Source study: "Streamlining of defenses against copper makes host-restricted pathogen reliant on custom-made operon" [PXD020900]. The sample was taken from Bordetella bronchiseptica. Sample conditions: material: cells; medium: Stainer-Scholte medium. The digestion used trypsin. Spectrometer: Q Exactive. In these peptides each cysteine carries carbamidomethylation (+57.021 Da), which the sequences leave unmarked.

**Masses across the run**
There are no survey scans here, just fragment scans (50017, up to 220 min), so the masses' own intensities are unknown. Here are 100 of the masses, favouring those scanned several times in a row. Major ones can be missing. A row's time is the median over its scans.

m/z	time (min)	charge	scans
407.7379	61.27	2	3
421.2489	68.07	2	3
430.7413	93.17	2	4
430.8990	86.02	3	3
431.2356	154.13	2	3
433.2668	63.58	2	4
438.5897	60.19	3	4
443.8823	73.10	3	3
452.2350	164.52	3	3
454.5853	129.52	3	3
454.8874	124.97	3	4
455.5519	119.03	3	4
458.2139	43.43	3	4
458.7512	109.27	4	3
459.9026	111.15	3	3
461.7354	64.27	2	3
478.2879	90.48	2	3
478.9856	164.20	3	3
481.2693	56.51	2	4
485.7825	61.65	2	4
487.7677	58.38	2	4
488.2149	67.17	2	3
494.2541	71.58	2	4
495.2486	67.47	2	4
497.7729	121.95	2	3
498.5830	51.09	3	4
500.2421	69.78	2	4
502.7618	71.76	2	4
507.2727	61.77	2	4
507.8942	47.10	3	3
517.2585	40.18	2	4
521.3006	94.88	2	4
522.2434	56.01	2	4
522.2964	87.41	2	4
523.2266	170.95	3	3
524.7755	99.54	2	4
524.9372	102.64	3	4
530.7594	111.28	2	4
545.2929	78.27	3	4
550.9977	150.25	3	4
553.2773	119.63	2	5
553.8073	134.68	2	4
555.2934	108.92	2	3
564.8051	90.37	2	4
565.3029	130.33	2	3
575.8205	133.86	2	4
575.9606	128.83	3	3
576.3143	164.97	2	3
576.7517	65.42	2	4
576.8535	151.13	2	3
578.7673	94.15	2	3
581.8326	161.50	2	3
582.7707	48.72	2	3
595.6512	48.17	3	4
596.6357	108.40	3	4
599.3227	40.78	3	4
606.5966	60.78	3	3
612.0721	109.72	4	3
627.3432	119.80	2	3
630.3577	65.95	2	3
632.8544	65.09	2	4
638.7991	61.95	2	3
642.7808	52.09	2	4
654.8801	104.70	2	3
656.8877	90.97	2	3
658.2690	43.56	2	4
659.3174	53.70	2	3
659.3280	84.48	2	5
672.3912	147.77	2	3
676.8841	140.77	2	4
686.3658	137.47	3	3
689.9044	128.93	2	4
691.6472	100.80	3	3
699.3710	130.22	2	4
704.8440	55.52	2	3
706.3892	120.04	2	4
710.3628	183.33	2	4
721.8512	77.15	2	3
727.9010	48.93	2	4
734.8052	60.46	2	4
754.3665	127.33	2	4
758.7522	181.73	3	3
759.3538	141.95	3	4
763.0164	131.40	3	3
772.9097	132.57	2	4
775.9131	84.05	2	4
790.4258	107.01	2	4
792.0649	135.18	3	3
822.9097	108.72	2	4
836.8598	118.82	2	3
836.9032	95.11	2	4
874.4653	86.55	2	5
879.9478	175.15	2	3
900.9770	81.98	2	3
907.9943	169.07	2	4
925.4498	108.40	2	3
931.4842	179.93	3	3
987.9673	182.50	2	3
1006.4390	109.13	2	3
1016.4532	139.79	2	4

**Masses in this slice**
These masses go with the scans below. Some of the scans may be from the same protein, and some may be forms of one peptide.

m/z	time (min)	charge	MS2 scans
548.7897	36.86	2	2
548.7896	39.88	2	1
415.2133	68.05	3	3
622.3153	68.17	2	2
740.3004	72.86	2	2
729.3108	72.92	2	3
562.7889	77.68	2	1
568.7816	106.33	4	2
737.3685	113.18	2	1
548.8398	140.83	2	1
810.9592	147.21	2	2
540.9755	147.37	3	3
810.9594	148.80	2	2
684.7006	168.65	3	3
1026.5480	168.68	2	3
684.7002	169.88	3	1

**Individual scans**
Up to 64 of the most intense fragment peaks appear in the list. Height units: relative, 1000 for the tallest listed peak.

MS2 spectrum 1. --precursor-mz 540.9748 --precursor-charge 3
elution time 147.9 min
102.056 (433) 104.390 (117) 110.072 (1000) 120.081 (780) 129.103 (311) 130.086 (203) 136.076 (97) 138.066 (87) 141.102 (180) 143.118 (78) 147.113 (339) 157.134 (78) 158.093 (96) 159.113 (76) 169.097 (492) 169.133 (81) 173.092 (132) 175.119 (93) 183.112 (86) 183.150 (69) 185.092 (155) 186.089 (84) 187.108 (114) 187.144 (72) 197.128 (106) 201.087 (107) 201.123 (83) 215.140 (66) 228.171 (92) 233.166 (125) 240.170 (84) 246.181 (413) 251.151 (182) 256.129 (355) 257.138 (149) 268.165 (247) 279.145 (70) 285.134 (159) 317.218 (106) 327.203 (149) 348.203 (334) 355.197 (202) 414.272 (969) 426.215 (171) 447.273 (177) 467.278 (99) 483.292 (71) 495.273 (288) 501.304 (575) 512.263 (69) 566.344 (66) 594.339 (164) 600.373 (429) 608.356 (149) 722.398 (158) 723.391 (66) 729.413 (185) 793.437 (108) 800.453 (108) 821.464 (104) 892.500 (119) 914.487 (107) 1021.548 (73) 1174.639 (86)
Top candidate: VPLHFINAEVSPAVK 99%
Protein: Large ribosomal subunit protein bL25 (rplY, Q7WNY3)
Marked peaks:
102.056 immonium E
110.072 immonium H
120.081 immonium F
129.103 y1-H2O
130.086 y1-NH3
141.102 int. PA-CO
147.113 y1
158.093 int. NA-CO
159.113 y3^2+
169.097 int. PA
169.133 a2
173.092 int. AE-CO
185.092 int. SP
186.089 int. NA
187.108 int. VS
197.128 b2
201.087 int. AE
228.171 y2-H2O
246.181 y2
251.151 y5^2+
256.129 int. SPA
257.138 int. HF-CO
268.165 int. PAV
285.134 int. HF
317.218 y3
348.203 int. PLH
355.197 int. VSPA
414.272 y4
447.273 b4
483.292 y5-H2O
495.273 int. PLHF
501.304 y5
512.263 int. HFIN
566.344 a5
594.339 b5
600.373 y6
608.356 int. PLHFI
722.398 int. PLHFIN
729.413 y7
800.453 y8
821.464 b7
892.500 b8
914.487 y9
1021.548 b9
1174.639 y11

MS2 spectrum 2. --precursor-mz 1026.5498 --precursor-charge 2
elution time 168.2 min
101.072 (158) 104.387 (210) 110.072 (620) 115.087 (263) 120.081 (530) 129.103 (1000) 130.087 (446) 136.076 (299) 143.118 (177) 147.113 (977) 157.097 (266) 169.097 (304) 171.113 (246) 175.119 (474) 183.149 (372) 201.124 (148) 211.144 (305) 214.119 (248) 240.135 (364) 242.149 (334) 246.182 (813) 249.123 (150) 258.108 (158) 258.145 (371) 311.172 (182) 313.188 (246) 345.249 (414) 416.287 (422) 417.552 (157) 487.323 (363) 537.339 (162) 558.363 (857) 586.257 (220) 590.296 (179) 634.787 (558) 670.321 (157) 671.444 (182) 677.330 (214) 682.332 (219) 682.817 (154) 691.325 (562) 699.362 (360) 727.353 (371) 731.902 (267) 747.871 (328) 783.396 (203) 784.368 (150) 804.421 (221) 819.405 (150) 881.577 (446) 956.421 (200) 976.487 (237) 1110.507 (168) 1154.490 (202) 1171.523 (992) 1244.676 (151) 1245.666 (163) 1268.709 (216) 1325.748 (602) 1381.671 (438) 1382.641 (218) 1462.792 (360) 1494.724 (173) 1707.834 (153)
Top candidate: GVTFNAHGGDTNPLIAAAVVK 99%
Protein: Large ribosomal subunit protein bL25 (rplY, Q7WNY3)
Marked peaks:
110.072 immonium H
120.081 immonium F
129.103 a2
130.087 y1-NH3
143.118 int. AV-CO
147.113 y1
157.097 b2
171.113 int. AV
183.149 int. PL-CO
201.124 int. VT
211.144 int. PL
214.119 int. AAA
240.135 b3-H2O
242.149 int. AAV
246.182 y2
249.123 int. TF
258.145 b3
313.188 int. AAAV
345.249 y3
416.287 y4
487.323 y5
537.339 int. PLIAAA
558.363 y6
586.257 b12^2+
590.296 b6
634.787 b13^2+
671.444 y7
682.332 b14-H2O^2+
682.817 b14-NH3^2+
691.325 b14^2+
699.362 a7
727.353 b7
731.902 y15^2+
747.871 b15^2+
783.396 b16^2+
784.368 b8
881.577 y9
956.421 b10
1154.490 b12-NH3
1171.523 b12
1268.709 y13
1325.748 y14
1381.671 b14
1462.792 y15
1494.724 b15
1707.834 b18

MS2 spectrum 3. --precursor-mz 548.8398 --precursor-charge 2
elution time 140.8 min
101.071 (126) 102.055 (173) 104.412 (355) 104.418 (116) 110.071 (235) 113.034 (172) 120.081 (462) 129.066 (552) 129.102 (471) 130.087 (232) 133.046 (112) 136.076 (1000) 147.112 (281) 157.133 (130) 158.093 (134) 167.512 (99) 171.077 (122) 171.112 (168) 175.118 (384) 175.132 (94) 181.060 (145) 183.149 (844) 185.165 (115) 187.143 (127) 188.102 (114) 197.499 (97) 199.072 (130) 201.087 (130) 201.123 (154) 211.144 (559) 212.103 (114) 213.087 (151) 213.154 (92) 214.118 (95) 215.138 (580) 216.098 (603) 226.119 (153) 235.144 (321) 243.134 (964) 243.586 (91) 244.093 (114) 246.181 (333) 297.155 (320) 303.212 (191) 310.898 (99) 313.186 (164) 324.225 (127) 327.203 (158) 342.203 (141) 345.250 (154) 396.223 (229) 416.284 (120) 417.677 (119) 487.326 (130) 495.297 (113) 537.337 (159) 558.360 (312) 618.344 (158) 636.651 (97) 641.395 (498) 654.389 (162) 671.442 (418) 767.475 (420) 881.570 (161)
Relative to scan 2, the neutral mass is about 955.42 Da lighter. The peaks in common include that scan's y1, y2, y3, y4, y5, y6, y7 and y9. Shifted by that mass: that scan's b12 to 216.098 (b2 here).
Top candidate: TNPLIAAAVVK 99%
Protein: Large ribosomal subunit protein bL25 (rplY, Q7WNY3)
Marked peaks:
129.102 y1-H2O
130.087 y1-NH3
147.112 y1
188.102 a2
199.072 b2-NH3
216.098 b2
246.181 y2
345.250 y3
416.284 y4
487.326 y5
558.360 y6
671.442 y7
881.570 y9

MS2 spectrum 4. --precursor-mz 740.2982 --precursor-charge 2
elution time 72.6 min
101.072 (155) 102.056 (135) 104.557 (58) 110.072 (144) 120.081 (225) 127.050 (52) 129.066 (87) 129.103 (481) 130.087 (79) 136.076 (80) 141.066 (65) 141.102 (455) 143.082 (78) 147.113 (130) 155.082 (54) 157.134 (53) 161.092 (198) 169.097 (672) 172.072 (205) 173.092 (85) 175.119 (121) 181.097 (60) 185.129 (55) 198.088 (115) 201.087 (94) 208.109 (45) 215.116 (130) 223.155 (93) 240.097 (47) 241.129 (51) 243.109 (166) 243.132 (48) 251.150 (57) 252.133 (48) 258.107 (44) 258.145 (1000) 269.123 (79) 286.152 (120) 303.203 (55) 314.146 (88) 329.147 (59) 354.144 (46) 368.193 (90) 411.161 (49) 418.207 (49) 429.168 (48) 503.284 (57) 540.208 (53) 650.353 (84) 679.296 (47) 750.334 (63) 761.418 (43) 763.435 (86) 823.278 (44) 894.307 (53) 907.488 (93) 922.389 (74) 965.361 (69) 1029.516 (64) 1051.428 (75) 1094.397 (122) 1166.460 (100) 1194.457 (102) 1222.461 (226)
Top candidate: GGGAADEGDAAAEQPAA and a sodium ion in place of a proton (+21.982 Da), position not fixed by the fragments 90%
Protein: Large ribosomal subunit protein bL25 (rplY, Q7WNY3)
Marked peaks:
101.072 immonium Q
102.056 immonium E
143.082 y2-H2O
161.092 y2
172.072 b3
215.116 a4
243.109 b4
258.107 int. AAD
258.145 y3
286.152 a5
314.146 b5
329.147 int. AEQ
368.193 y4-H2O
411.161 b6-H2O
429.168 b6
540.208 b7-H2O
823.278 b10
922.389 y10
965.361 b12
1051.428 y11
1094.397 b13
1166.460 y12
1194.457 a14
1222.461 b14

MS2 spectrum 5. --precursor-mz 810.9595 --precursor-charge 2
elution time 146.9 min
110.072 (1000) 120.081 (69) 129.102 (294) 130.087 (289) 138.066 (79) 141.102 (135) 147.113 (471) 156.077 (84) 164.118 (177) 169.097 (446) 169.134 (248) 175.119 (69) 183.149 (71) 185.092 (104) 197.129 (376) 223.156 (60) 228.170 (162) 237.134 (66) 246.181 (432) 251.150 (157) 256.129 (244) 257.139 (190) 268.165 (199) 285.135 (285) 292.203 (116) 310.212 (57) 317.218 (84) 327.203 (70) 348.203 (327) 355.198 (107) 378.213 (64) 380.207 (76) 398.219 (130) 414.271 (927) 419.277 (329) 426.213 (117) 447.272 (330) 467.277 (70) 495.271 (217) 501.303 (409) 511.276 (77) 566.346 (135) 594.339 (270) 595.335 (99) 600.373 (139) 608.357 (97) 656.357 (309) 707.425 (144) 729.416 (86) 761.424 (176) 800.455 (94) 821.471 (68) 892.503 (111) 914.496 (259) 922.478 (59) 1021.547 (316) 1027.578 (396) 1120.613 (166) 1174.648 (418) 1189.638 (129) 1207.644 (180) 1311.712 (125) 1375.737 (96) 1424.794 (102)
Same neutral mass as scan 1, in a different charge state. Recurring here: scan 1's y3, y4, y5, y6, y7, y8, y9 and y11.
Top candidate: VPLHFINAEVSPAVK 99%
Protein: Large ribosomal subunit protein bL25 (rplY, Q7WNY3)
Marked peaks:
110.072 immonium H
120.081 immonium F
129.102 y1-H2O
130.087 y1-NH3
141.102 int. PA-CO
147.113 y1
169.097 int. PA
169.134 a2
185.092 int. SP
197.129 b2
223.156 int. LH-CO
228.170 y2-H2O
246.181 y2
251.150 int. LH
256.129 int. SPA
257.139 int. HF-CO
268.165 int. PAV
285.135 int. HF
292.203 b3-H2O
310.212 b3
317.218 y3
348.203 int. PLH
355.198 int. VSPA
398.219 int. LHF
414.271 y4
419.277 a4
447.272 b4
495.271 int. PLHF
501.303 y5
511.276 b9^2+
566.346 a5
594.339 b5
600.373 y6
608.357 int. PLHFI
656.357 y12^2+
707.425 b6
729.416 y7
761.424 y14^2+
800.455 y8
821.471 b7
892.503 b8
914.496 y9
1021.547 b9
1027.578 y10
1120.613 b10
1174.648 y11
1189.638 b11-H2O
1207.644 b11
1311.712 y12
1375.737 b13
1424.794 y13

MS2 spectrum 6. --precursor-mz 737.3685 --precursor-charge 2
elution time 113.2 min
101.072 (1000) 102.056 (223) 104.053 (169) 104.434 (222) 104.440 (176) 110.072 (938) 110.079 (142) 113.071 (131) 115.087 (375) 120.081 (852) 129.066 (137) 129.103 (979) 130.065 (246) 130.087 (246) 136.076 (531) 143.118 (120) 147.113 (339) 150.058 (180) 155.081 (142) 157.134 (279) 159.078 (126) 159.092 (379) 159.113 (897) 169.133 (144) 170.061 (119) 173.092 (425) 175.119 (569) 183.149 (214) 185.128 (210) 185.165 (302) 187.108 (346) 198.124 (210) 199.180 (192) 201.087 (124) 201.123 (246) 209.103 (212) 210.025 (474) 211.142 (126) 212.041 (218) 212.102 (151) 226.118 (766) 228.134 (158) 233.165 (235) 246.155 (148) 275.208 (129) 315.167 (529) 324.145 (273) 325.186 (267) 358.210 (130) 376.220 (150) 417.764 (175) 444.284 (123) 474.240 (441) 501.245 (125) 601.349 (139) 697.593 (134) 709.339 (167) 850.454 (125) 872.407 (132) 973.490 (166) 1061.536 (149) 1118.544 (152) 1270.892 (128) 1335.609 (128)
Top candidate: SVQWHAYKPQVM 70%; or another sequence or form 30%
Protein: Large ribosomal subunit protein bL25 (rplY, Q7WNY3), if the peptide is right
Marked peaks:
101.072 immonium Q
104.053 immonium M
110.072 immonium H
136.076 immonium Y
150.058 y1
159.092 immonium W
159.113 a2
187.108 b2
315.167 b3
325.186 int. PQV
474.240 y4
501.245 b4
709.339 b6
872.407 b7
973.490 y8

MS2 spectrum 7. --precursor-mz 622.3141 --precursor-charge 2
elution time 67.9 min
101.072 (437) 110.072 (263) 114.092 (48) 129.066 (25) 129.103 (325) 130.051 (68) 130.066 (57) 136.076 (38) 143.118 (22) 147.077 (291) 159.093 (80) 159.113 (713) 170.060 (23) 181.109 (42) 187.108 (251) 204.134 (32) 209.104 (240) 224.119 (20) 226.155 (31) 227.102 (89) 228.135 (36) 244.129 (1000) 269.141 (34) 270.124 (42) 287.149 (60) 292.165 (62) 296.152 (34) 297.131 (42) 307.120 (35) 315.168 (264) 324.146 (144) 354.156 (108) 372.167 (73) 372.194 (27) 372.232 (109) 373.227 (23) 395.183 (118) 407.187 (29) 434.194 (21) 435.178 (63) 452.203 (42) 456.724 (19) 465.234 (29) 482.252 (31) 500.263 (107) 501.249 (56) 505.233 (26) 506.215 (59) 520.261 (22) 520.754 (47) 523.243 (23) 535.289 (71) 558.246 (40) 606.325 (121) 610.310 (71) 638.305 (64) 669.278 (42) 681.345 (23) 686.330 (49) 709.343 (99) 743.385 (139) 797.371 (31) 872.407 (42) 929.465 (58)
Top candidate: SVQWHAYKPQ 99%
Protein: Large ribosomal subunit protein bL25 (rplY, Q7WNY3)
Marked peaks:
101.072 immonium Q
110.072 immonium H
129.066 y1-H2O
130.051 y1-NH3
136.076 immonium Y
147.077 y1
159.093 immonium W
159.113 a2
181.109 int. HA-CO
187.108 b2
209.104 int. HA
226.155 int. KP
227.102 y2-NH3
228.135 int. VQ
244.129 y2
292.165 int. YK
296.152 int. WH-CO
315.168 b3
324.146 int. WH
372.167 int. HAY
372.194 y6^2+
395.183 int. WHA
452.203 int. QWH
456.724 y7-NH3^2+
465.234 y7^2+
500.263 int. HAYK
501.249 b4
520.754 y8-NH3^2+
523.243 int. QWHA
535.289 y4
558.246 int. WHAY
606.325 y5
610.310 a5
638.305 b5
681.345 a6
709.343 b6
743.385 y6
872.407 b7
929.465 y7

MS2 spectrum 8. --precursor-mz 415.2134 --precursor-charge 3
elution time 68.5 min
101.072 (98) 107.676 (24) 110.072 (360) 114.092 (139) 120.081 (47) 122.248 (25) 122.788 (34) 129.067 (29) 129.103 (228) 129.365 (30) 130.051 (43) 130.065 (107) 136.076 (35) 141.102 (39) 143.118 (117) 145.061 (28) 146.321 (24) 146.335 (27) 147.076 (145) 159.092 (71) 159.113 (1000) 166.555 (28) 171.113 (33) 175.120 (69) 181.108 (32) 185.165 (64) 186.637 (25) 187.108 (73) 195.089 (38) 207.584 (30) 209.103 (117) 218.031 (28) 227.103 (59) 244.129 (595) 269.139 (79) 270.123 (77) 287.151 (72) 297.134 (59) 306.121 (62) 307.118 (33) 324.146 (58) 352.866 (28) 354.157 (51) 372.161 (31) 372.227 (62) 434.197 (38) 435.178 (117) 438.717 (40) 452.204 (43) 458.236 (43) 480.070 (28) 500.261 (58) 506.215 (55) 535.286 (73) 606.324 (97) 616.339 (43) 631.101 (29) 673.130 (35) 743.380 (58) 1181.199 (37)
Same neutral mass as scan 7, at another charge. The peaks in common include scan 7's b2, y1, y2, y4, y5 and y6.
Top candidate: SVQWHAYKPQ 99%
Protein: Large ribosomal subunit protein bL25 (rplY, Q7WNY3)
Marked peaks:
101.072 immonium Q
110.072 immonium H
129.067 y1-H2O
130.051 y1-NH3
136.076 immonium Y
147.076 y1
159.092 immonium W
159.113 a2
181.108 int. HA-CO
187.108 b2
209.103 int. HA
227.103 y2-NH3
244.129 y2
324.146 int. WH
372.227 y3
452.204 int. QWH
500.261 int. HAYK
535.286 y4
606.324 y5
743.380 y6

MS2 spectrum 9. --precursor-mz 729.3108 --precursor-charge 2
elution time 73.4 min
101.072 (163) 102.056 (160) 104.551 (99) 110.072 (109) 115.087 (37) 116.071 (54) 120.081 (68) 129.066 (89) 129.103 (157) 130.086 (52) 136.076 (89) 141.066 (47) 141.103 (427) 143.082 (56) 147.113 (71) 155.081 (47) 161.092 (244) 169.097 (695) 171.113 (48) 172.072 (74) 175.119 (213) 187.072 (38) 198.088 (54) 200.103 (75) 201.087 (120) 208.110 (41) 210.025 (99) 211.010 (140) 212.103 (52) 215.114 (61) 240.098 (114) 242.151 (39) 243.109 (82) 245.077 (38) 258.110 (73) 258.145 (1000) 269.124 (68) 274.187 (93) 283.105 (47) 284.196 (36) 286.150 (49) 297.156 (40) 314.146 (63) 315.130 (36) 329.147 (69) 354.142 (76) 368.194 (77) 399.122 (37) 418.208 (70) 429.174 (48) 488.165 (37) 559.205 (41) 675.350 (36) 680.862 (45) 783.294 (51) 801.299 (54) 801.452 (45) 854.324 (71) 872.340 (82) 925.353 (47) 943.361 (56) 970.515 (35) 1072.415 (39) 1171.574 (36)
Relative to scan 4, the neutral mass is about 21.97 Da lighter. Shared peaks include scan 4's b3, b4, b5, b6, y2 and y3. Shifted by that mass: that scan's b10 to 801.299, b13 to 1072.415.
Top candidate: GGGAADEGDAAAEQPAA 99%
Protein: Large ribosomal subunit protein bL25 (rplY, Q7WNY3)
Marked peaks:
101.072 immonium Q
102.056 immonium E
143.082 y2-H2O
161.092 y2
172.072 b3
200.103 int. GAA
215.114 a4
243.109 b4
258.110 int. AAD
258.145 y3
286.150 a5
297.156 int. QPA
314.146 b5
315.130 int. GAAD
329.147 int. AEQ
368.194 y4-H2O
429.174 b6
783.294 b10-H2O
801.299 b10
854.324 b11-H2O
872.340 b11
1072.415 b13

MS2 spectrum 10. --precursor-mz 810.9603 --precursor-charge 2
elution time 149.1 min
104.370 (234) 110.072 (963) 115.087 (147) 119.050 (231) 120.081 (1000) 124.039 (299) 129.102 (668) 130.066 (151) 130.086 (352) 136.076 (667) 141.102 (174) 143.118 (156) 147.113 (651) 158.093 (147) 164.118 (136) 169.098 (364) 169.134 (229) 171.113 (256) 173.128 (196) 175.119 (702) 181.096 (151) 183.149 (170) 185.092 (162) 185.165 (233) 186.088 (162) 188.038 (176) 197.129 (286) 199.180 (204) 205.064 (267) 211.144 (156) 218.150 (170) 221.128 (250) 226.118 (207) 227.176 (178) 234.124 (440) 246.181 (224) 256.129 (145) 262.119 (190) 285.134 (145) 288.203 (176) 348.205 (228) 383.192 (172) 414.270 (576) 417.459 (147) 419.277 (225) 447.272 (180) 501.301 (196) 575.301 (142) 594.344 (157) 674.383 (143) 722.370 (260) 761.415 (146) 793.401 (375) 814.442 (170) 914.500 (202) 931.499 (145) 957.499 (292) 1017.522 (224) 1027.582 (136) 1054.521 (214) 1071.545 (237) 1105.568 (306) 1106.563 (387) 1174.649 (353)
Same precursor as scan 5, but 2 min later. Shared peaks include scan 5's y1, y2, y4, y5, y9, y10, y11 and y14^2+.
Top candidate: VPLHFINAEVSPAVK 99%
Protein: Large ribosomal subunit protein bL25 (rplY, Q7WNY3)
Marked peaks:
110.072 immonium H
120.081 immonium F
129.102 y1-H2O
130.086 y1-NH3
147.113 y1
169.134 a2
197.129 b2
246.181 y2
256.129 int. SPA
348.205 int. PLH
414.270 y4
419.277 a4
447.272 b4
501.301 y5
594.344 b5
761.415 y14^2+
914.500 y9
1027.582 y10
1174.649 y11

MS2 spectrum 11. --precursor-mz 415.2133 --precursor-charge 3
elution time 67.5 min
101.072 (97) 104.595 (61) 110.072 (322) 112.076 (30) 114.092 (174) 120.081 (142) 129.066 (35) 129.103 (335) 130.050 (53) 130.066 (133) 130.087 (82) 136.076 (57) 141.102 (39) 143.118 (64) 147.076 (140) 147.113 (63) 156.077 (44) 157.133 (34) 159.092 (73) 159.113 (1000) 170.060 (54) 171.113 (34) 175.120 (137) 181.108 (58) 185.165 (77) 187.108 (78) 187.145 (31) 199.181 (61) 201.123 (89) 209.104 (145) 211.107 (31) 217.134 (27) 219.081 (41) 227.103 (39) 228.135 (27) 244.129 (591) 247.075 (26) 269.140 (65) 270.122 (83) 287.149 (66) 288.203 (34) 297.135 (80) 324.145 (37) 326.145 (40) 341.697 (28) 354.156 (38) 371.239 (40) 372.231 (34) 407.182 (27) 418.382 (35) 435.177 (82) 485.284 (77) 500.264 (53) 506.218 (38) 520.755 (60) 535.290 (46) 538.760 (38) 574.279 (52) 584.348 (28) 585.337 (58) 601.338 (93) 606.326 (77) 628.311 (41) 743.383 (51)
Same precursor as scan 8. Recurring here: scan 8's b2, y1, y2, y4, y5 and y6.
Top candidate: SVQWHAYKPQ 99%
Protein: Large ribosomal subunit protein bL25 (rplY, Q7WNY3)
Marked peaks:
101.072 immonium Q
110.072 immonium H
129.066 y1-H2O
130.050 y1-NH3
136.076 immonium Y
147.076 y1
159.092 immonium W
159.113 a2
181.108 int. HA-CO
187.108 b2
209.104 int. HA
227.103 y2-NH3
228.135 int. VQ
244.129 y2
324.145 int. WH
500.264 int. HAYK
520.755 y8-NH3^2+
535.290 y4
606.326 y5
743.383 y6

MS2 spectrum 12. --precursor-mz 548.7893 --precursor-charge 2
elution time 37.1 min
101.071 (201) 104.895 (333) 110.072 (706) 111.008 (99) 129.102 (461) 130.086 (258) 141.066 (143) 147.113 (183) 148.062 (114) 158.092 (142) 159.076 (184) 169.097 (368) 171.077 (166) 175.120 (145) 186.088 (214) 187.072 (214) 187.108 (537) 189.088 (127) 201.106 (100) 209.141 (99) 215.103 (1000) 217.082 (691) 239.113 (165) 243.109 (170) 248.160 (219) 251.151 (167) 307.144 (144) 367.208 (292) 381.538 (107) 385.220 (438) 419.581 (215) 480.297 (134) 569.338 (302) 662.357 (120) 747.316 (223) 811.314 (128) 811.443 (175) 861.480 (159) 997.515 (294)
Top candidate: VDANQALHTK 99%
Protein: Large ribosomal subunit protein bL25 (rplY, Q7WNY3)
Marked peaks:
101.071 immonium Q
110.072 immonium H
129.102 y1-H2O
130.086 y1-NH3
147.113 y1
158.092 int. AN-CO
159.076 int. DA-CO
186.088 int. AN
187.072 int. DA
187.108 a2
215.103 b2
239.113 int. HT
243.109 int. NQ
248.160 y2
251.151 int. LH
367.208 y3-H2O
385.220 y3
480.297 y4-H2O
569.338 y5
811.443 y7
997.515 y9

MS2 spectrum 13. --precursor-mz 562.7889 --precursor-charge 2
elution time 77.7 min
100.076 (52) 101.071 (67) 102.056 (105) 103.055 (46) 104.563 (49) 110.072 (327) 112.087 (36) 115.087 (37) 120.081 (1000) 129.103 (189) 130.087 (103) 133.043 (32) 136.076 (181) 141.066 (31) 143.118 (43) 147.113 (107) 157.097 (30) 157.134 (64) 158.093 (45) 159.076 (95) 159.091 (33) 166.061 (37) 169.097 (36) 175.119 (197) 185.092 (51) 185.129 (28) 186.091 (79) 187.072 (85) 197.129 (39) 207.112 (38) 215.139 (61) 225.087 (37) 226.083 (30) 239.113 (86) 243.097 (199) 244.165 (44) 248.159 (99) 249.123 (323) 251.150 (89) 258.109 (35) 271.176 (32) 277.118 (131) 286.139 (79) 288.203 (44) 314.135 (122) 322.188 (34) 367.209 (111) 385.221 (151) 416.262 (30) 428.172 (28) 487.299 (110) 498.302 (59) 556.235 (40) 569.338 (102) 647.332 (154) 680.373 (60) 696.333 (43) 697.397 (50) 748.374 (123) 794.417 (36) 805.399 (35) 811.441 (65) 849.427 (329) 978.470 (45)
Relative to scan 12, the neutral mass is about 28.00 Da heavier. Recurring here: scan 12's y1, y2, y3, y5 and y7. Shifted by that mass: that scan's b2 to 243.097.
Top candidate: [Formyl]-VDANQALHTK 85%; or another sequence or form 15%
Protein: Large ribosomal subunit protein bL25 (rplY, Q7WNY3)
Marked peaks:
100.076 a1
101.071 immonium Q
110.072 immonium H
129.103 y1-H2O
130.087 y1-NH3
147.113 y1
225.087 b2-H2O
243.097 b2
248.159 y2
286.139 a3
314.135 b3
322.188 int. ALH
367.209 y3-H2O
385.221 y3
428.172 b4
498.302 y4
556.235 b5
569.338 y5
680.373 y6-NH3
697.397 y6
794.417 y7-NH3
811.441 y7
978.470 b9

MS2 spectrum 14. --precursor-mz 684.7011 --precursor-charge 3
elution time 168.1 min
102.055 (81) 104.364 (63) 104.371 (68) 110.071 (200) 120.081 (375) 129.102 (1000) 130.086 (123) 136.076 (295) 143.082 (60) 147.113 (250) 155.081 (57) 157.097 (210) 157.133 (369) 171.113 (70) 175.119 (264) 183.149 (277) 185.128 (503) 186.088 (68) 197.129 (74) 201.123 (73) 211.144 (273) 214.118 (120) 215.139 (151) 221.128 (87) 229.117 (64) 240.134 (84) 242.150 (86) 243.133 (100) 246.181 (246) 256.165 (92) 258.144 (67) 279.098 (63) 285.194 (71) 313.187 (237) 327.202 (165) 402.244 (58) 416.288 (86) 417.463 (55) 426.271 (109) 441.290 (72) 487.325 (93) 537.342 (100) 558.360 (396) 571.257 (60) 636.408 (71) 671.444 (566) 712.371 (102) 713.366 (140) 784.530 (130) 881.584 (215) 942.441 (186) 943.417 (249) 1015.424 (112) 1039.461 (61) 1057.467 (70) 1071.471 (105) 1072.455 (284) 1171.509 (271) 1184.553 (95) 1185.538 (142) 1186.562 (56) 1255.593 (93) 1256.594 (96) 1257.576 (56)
The same neutral mass as scan 2, at another charge and at about the same time. The peaks in common include scan 2's b12, y1, y2, y4, y5, y6, y7 and y9.
Top candidate: GVTFNAHGGDTNPLIAAAVVK 99%
Protein: Large ribosomal subunit protein bL25 (rplY, Q7WNY3)
Marked peaks:
110.071 immonium H
120.081 immonium F
129.102 a2
130.086 y1-NH3
143.082 int. AA
147.113 y1
157.097 b2
157.133 int. IA-CO
171.113 int. AV
183.149 int. PL-CO
185.128 int. IA
186.088 int. NA
201.123 int. VT
211.144 int. PL
214.118 int. AAA
240.134 b3-H2O
242.150 int. AAV
246.181 y2
256.165 int. IAA
258.144 b3
313.187 int. AAAV
327.202 int. IAAA
416.288 y4
441.290 y9^2+
487.325 y5
537.342 int. PLIAAA
558.360 y6
671.444 y7
784.530 y8
881.584 y9
1039.461 b11-H2O
1057.467 b11
1171.509 b12

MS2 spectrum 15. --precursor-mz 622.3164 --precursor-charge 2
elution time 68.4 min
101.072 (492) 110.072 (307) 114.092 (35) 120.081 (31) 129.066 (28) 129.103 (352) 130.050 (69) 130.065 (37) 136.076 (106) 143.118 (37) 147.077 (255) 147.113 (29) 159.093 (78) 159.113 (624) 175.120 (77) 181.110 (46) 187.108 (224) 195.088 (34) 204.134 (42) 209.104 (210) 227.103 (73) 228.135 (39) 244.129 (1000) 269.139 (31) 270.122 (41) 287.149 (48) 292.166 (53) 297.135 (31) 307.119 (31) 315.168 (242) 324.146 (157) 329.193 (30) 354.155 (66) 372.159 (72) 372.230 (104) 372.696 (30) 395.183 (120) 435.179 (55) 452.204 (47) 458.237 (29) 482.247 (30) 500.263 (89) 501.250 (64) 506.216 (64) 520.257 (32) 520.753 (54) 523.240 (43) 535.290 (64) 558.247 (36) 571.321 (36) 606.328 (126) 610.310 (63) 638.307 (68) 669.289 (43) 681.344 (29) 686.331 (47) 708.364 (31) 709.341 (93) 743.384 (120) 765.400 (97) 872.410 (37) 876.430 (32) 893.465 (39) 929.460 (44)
Same neutral mass as scan 8, in a different charge state and at about the same time. Recurring here: scan 8's b2, y1, y2, y3, y4, y5 and y6.
Top candidate: SVQWHAYKPQ 99%
Protein: Large ribosomal subunit protein bL25 (rplY, Q7WNY3)
Marked peaks:
101.072 immonium Q
110.072 immonium H
129.066 y1-H2O
130.050 y1-NH3
136.076 immonium Y
147.077 y1
159.093 immonium W
159.113 a2
181.110 int. HA-CO
187.108 b2
209.104 int. HA
227.103 y2-NH3
228.135 int. VQ
244.129 y2
292.166 int. YK
315.168 b3
324.146 int. WH
372.230 y3
395.183 int. WHA
452.204 int. QWH
500.263 int. HAYK
501.250 b4
520.753 y8-NH3^2+
523.240 int. QWHA
535.290 y4
558.247 int. WHAY
606.328 y5
610.310 a5
638.307 b5
709.341 b6
743.384 y6
872.410 b7
929.460 y7

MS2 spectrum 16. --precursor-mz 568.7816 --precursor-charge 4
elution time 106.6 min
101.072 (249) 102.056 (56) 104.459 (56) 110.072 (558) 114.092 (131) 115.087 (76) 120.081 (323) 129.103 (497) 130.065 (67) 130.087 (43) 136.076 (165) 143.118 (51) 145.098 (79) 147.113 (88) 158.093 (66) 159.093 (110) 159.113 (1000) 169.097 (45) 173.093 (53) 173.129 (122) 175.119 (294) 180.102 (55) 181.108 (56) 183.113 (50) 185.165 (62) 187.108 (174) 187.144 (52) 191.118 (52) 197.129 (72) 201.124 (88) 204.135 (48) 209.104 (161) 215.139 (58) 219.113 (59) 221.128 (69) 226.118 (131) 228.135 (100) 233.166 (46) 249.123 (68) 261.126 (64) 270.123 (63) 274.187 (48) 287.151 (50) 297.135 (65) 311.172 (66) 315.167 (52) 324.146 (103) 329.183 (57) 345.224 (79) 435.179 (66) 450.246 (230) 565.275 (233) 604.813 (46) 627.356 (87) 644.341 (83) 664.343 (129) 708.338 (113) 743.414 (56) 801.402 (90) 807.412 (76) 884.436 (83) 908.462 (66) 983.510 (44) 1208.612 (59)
Top candidate: SVQWHAYKPQVM[Oxidation]HVDFQR 90%
Protein: Large ribosomal subunit protein bL25 (rplY, Q7WNY3)
Marked peaks:
101.072 immonium Q
110.072 immonium H
120.081 immonium F
136.076 immonium Y
158.093 y1-NH3
159.093 immonium W
159.113 a2
169.097 b2-H2O
175.119 y1
181.108 int. HA-CO
187.108 b2
209.104 int. HA
226.118 int. PQ
228.135 int. VQ
315.167 b3
324.146 int. WH
450.246 y3
565.275 y4
664.343 y5
801.402 y6
884.436 y7-CH4SO
983.510 y8-CH4SO
1208.612 y10-CH4SO

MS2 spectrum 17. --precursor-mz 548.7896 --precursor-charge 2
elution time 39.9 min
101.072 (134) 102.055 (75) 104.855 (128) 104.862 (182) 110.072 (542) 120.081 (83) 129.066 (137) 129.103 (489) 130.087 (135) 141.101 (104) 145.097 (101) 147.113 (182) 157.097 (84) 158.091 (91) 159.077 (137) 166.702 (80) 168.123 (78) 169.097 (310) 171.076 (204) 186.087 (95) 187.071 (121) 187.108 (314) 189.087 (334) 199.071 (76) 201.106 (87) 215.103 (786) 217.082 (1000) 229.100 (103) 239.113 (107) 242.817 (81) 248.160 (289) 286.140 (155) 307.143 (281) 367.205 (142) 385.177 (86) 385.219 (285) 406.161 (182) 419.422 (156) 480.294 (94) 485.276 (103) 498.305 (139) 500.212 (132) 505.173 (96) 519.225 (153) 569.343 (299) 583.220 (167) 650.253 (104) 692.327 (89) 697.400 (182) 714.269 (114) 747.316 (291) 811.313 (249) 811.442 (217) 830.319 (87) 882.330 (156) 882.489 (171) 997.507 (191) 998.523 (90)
The same precursor as scan 12, but 3 min later. Shared peaks include scan 12's b2, y1, y2, y3, y5, y7 and y9.
Top candidate: VDANQALHTK 99%
Protein: Large ribosomal subunit protein bL25 (rplY, Q7WNY3)
Marked peaks:
101.072 immonium Q
110.072 immonium H
129.103 y1-H2O
130.087 y1-NH3
147.113 y1
187.108 a2
215.103 b2
248.160 y2
286.140 b3
367.205 y3-H2O
385.219 y3
480.294 y4-H2O
498.305 y4
569.343 y5
697.400 y6
811.442 y7
997.507 y9

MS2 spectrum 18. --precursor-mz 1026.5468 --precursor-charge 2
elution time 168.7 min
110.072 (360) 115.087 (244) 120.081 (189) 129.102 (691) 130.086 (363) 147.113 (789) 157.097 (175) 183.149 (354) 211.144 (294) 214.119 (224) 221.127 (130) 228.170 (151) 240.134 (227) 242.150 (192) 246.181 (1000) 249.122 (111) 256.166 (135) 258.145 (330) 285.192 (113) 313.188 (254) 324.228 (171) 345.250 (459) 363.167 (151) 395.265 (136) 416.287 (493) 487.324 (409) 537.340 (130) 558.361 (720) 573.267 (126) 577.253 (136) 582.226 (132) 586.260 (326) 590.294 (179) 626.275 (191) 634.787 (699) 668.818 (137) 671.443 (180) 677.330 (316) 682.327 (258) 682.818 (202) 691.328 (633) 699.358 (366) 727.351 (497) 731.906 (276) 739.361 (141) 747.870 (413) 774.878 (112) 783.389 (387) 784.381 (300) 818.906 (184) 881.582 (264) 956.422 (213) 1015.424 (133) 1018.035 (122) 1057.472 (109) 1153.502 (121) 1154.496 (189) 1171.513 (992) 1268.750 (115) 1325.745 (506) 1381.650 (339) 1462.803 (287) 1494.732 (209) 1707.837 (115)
The same neutral mass as scan 14, in a different charge state. Shared peaks include that scan's b12, y1, y2, y4, y5, y6, y7 and y9.
Top candidate: GVTFNAHGGDTNPLIAAAVVK 99%
Protein: Large ribosomal subunit protein bL25 (rplY, Q7WNY3)
Marked peaks:
110.072 immonium H
120.081 immonium F
129.102 a2
130.086 y1-NH3
147.113 y1
157.097 b2
183.149 int. PL-CO
211.144 int. PL
214.119 int. AAA
221.127 int. TF-CO
228.170 y2-H2O
240.134 b3-H2O
242.150 int. AAV
246.181 y2
249.122 int. TF
256.166 int. IAA
258.145 b3
313.188 int. AAAV
324.228 int. PLI
345.250 y3
363.167 int. TFN
395.265 int. PLIA
416.287 y4
487.324 y5
537.340 int. PLIAAA
558.361 y6
573.267 b6-NH3
577.253 b12-H2O^2+
586.260 b12^2+
590.294 b6
626.275 b13-NH3^2+
634.787 b13^2+
671.443 y7
682.327 b14-H2O^2+
682.818 b14-NH3^2+
691.328 b14^2+
699.358 a7
727.351 b7
731.906 y15^2+
739.361 b15-NH3^2+
747.870 b15^2+
774.878 b16-NH3^2+
783.389 b16^2+
784.381 b8
818.906 b17^2+
881.582 y9
956.422 b10
1018.035 precursor-NH3^2+
1057.472 b11
1153.502 b12-H2O
1154.496 b12-NH3
1171.513 b12
1325.745 y14
1381.650 b14
1462.803 y15
1494.732 b15
1707.837 b18

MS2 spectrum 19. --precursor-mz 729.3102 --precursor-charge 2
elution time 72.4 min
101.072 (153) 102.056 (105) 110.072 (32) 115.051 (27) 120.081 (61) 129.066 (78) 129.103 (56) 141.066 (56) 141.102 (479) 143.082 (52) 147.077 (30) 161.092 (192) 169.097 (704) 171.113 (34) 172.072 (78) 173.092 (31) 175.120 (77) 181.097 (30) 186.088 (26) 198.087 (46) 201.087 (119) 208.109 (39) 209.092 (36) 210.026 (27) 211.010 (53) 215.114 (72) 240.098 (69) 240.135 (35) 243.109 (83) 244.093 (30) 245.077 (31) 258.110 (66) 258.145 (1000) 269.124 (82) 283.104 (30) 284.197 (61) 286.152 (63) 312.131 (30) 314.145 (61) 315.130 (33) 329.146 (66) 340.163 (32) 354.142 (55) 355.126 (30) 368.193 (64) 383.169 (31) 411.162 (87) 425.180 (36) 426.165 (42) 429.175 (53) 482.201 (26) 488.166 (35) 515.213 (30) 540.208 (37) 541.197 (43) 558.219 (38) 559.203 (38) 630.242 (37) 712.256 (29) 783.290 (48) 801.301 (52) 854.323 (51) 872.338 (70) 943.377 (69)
The same precursor as scan 9. Shared peaks include scan 9's b3, b4, b5, b6, b10, b11, y2 and y3.
Top candidate: GGGAADEGDAAAEQPAA 99%
Protein: Large ribosomal subunit protein bL25 (rplY, Q7WNY3)
Marked peaks:
101.072 immonium Q
102.056 immonium E
115.051 b2
143.082 y2-H2O
161.092 y2
172.072 b3
186.088 int. GGA
215.114 a4
240.135 y3-H2O
243.109 b4
244.093 int. GDA
258.110 int. AAD
258.145 y3
286.152 a5
314.145 b5
315.130 int. GAAD
329.146 int. AEQ
368.193 y4-H2O
411.162 b6-H2O
429.175 b6
540.208 b7-H2O
558.219 b7
712.256 b9-H2O
783.290 b10-H2O
801.301 b10
854.323 b11-H2O
872.338 b11
943.377 b12

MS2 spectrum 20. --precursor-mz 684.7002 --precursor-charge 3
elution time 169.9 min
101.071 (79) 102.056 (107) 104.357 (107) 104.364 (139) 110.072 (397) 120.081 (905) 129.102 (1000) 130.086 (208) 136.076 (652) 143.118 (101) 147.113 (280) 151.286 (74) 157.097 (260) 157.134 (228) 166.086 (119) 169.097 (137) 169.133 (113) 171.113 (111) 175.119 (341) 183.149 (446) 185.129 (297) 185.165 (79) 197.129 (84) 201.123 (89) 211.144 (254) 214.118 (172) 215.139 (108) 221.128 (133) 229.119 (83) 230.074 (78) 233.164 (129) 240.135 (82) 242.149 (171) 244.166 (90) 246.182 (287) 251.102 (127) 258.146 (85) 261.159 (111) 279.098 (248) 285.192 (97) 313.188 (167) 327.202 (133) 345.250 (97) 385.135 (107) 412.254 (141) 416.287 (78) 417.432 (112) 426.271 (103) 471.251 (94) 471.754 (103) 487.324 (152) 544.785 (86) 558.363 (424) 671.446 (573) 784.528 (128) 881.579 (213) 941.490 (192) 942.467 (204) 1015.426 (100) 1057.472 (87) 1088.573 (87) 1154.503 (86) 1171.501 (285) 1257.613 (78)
The same neutral mass as scan 18, at another charge. Shared peaks include scan 18's y1, y2, y3, y4, y5, y6, y7 and y9.
Top candidate: GVTFNAHGGDTNPLIAAAVVK 99%
Protein: Large ribosomal subunit protein bL25 (rplY, Q7WNY3)
Marked peaks:
110.072 immonium H
120.081 immonium F
129.102 a2
130.086 y1-NH3
143.118 int. AV-CO
147.113 y1
157.097 b2
157.134 int. IA-CO
171.113 int. AV
183.149 int. PL-CO
185.129 int. IA
201.123 int. VT
211.144 int. PL
214.118 int. AAA
240.135 b3-H2O
242.149 int. AAV
244.166 y5^2+
246.182 y2
258.146 b3
313.188 int. AAAV
327.202 int. IAAA
345.250 y3
416.287 y4
487.324 y5
558.363 y6
671.446 y7
784.528 y8
881.579 y9
1057.472 b11
1171.501 b12

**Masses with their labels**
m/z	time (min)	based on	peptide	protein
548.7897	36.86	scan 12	VDANQALHTK	rplY
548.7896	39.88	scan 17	VDANQALHTK	rplY
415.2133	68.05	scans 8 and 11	SVQWHAYKPQ	rplY
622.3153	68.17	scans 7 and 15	SVQWHAYKPQ	rplY
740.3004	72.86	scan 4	GGGAADEGDAAAEQPAA with a sodium ion in place of a proton (+21.982 Da); the site is not settled	rplY
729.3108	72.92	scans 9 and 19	GGGAADEGDAAAEQPAA	rplY
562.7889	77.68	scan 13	[Formyl]-VDANQALHTK	rplY
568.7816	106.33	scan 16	SVQWHAYKPQVM[Oxidation]HVDFQR	rplY
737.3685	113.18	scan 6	SVQWHAYKPQVM (uncertain)	rplY, if the peptide is right
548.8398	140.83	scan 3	TNPLIAAAVVK	rplY
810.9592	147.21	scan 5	VPLHFINAEVSPAVK	rplY
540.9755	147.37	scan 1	VPLHFINAEVSPAVK	rplY
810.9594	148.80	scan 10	VPLHFINAEVSPAVK	rplY
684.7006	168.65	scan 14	GVTFNAHGGDTNPLIAAAVVK	rplY
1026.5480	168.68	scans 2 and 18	GVTFNAHGGDTNPLIAAAVVK	rplY
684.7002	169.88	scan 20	GVTFNAHGGDTNPLIAAAVVK	rplY

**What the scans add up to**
- Scans 1, 2, 3, 4, 5, 7, 8, 9, 10, 11, 12, 13, 14, 15, 16, 17, 18, 19 and 20: 7 peptides of Large ribosomal subunit protein bL25 (rplY, Q7WNY3). These scans cover residues 76-118 and 167-204 of its 204 residues. Scan 6 may belong here too.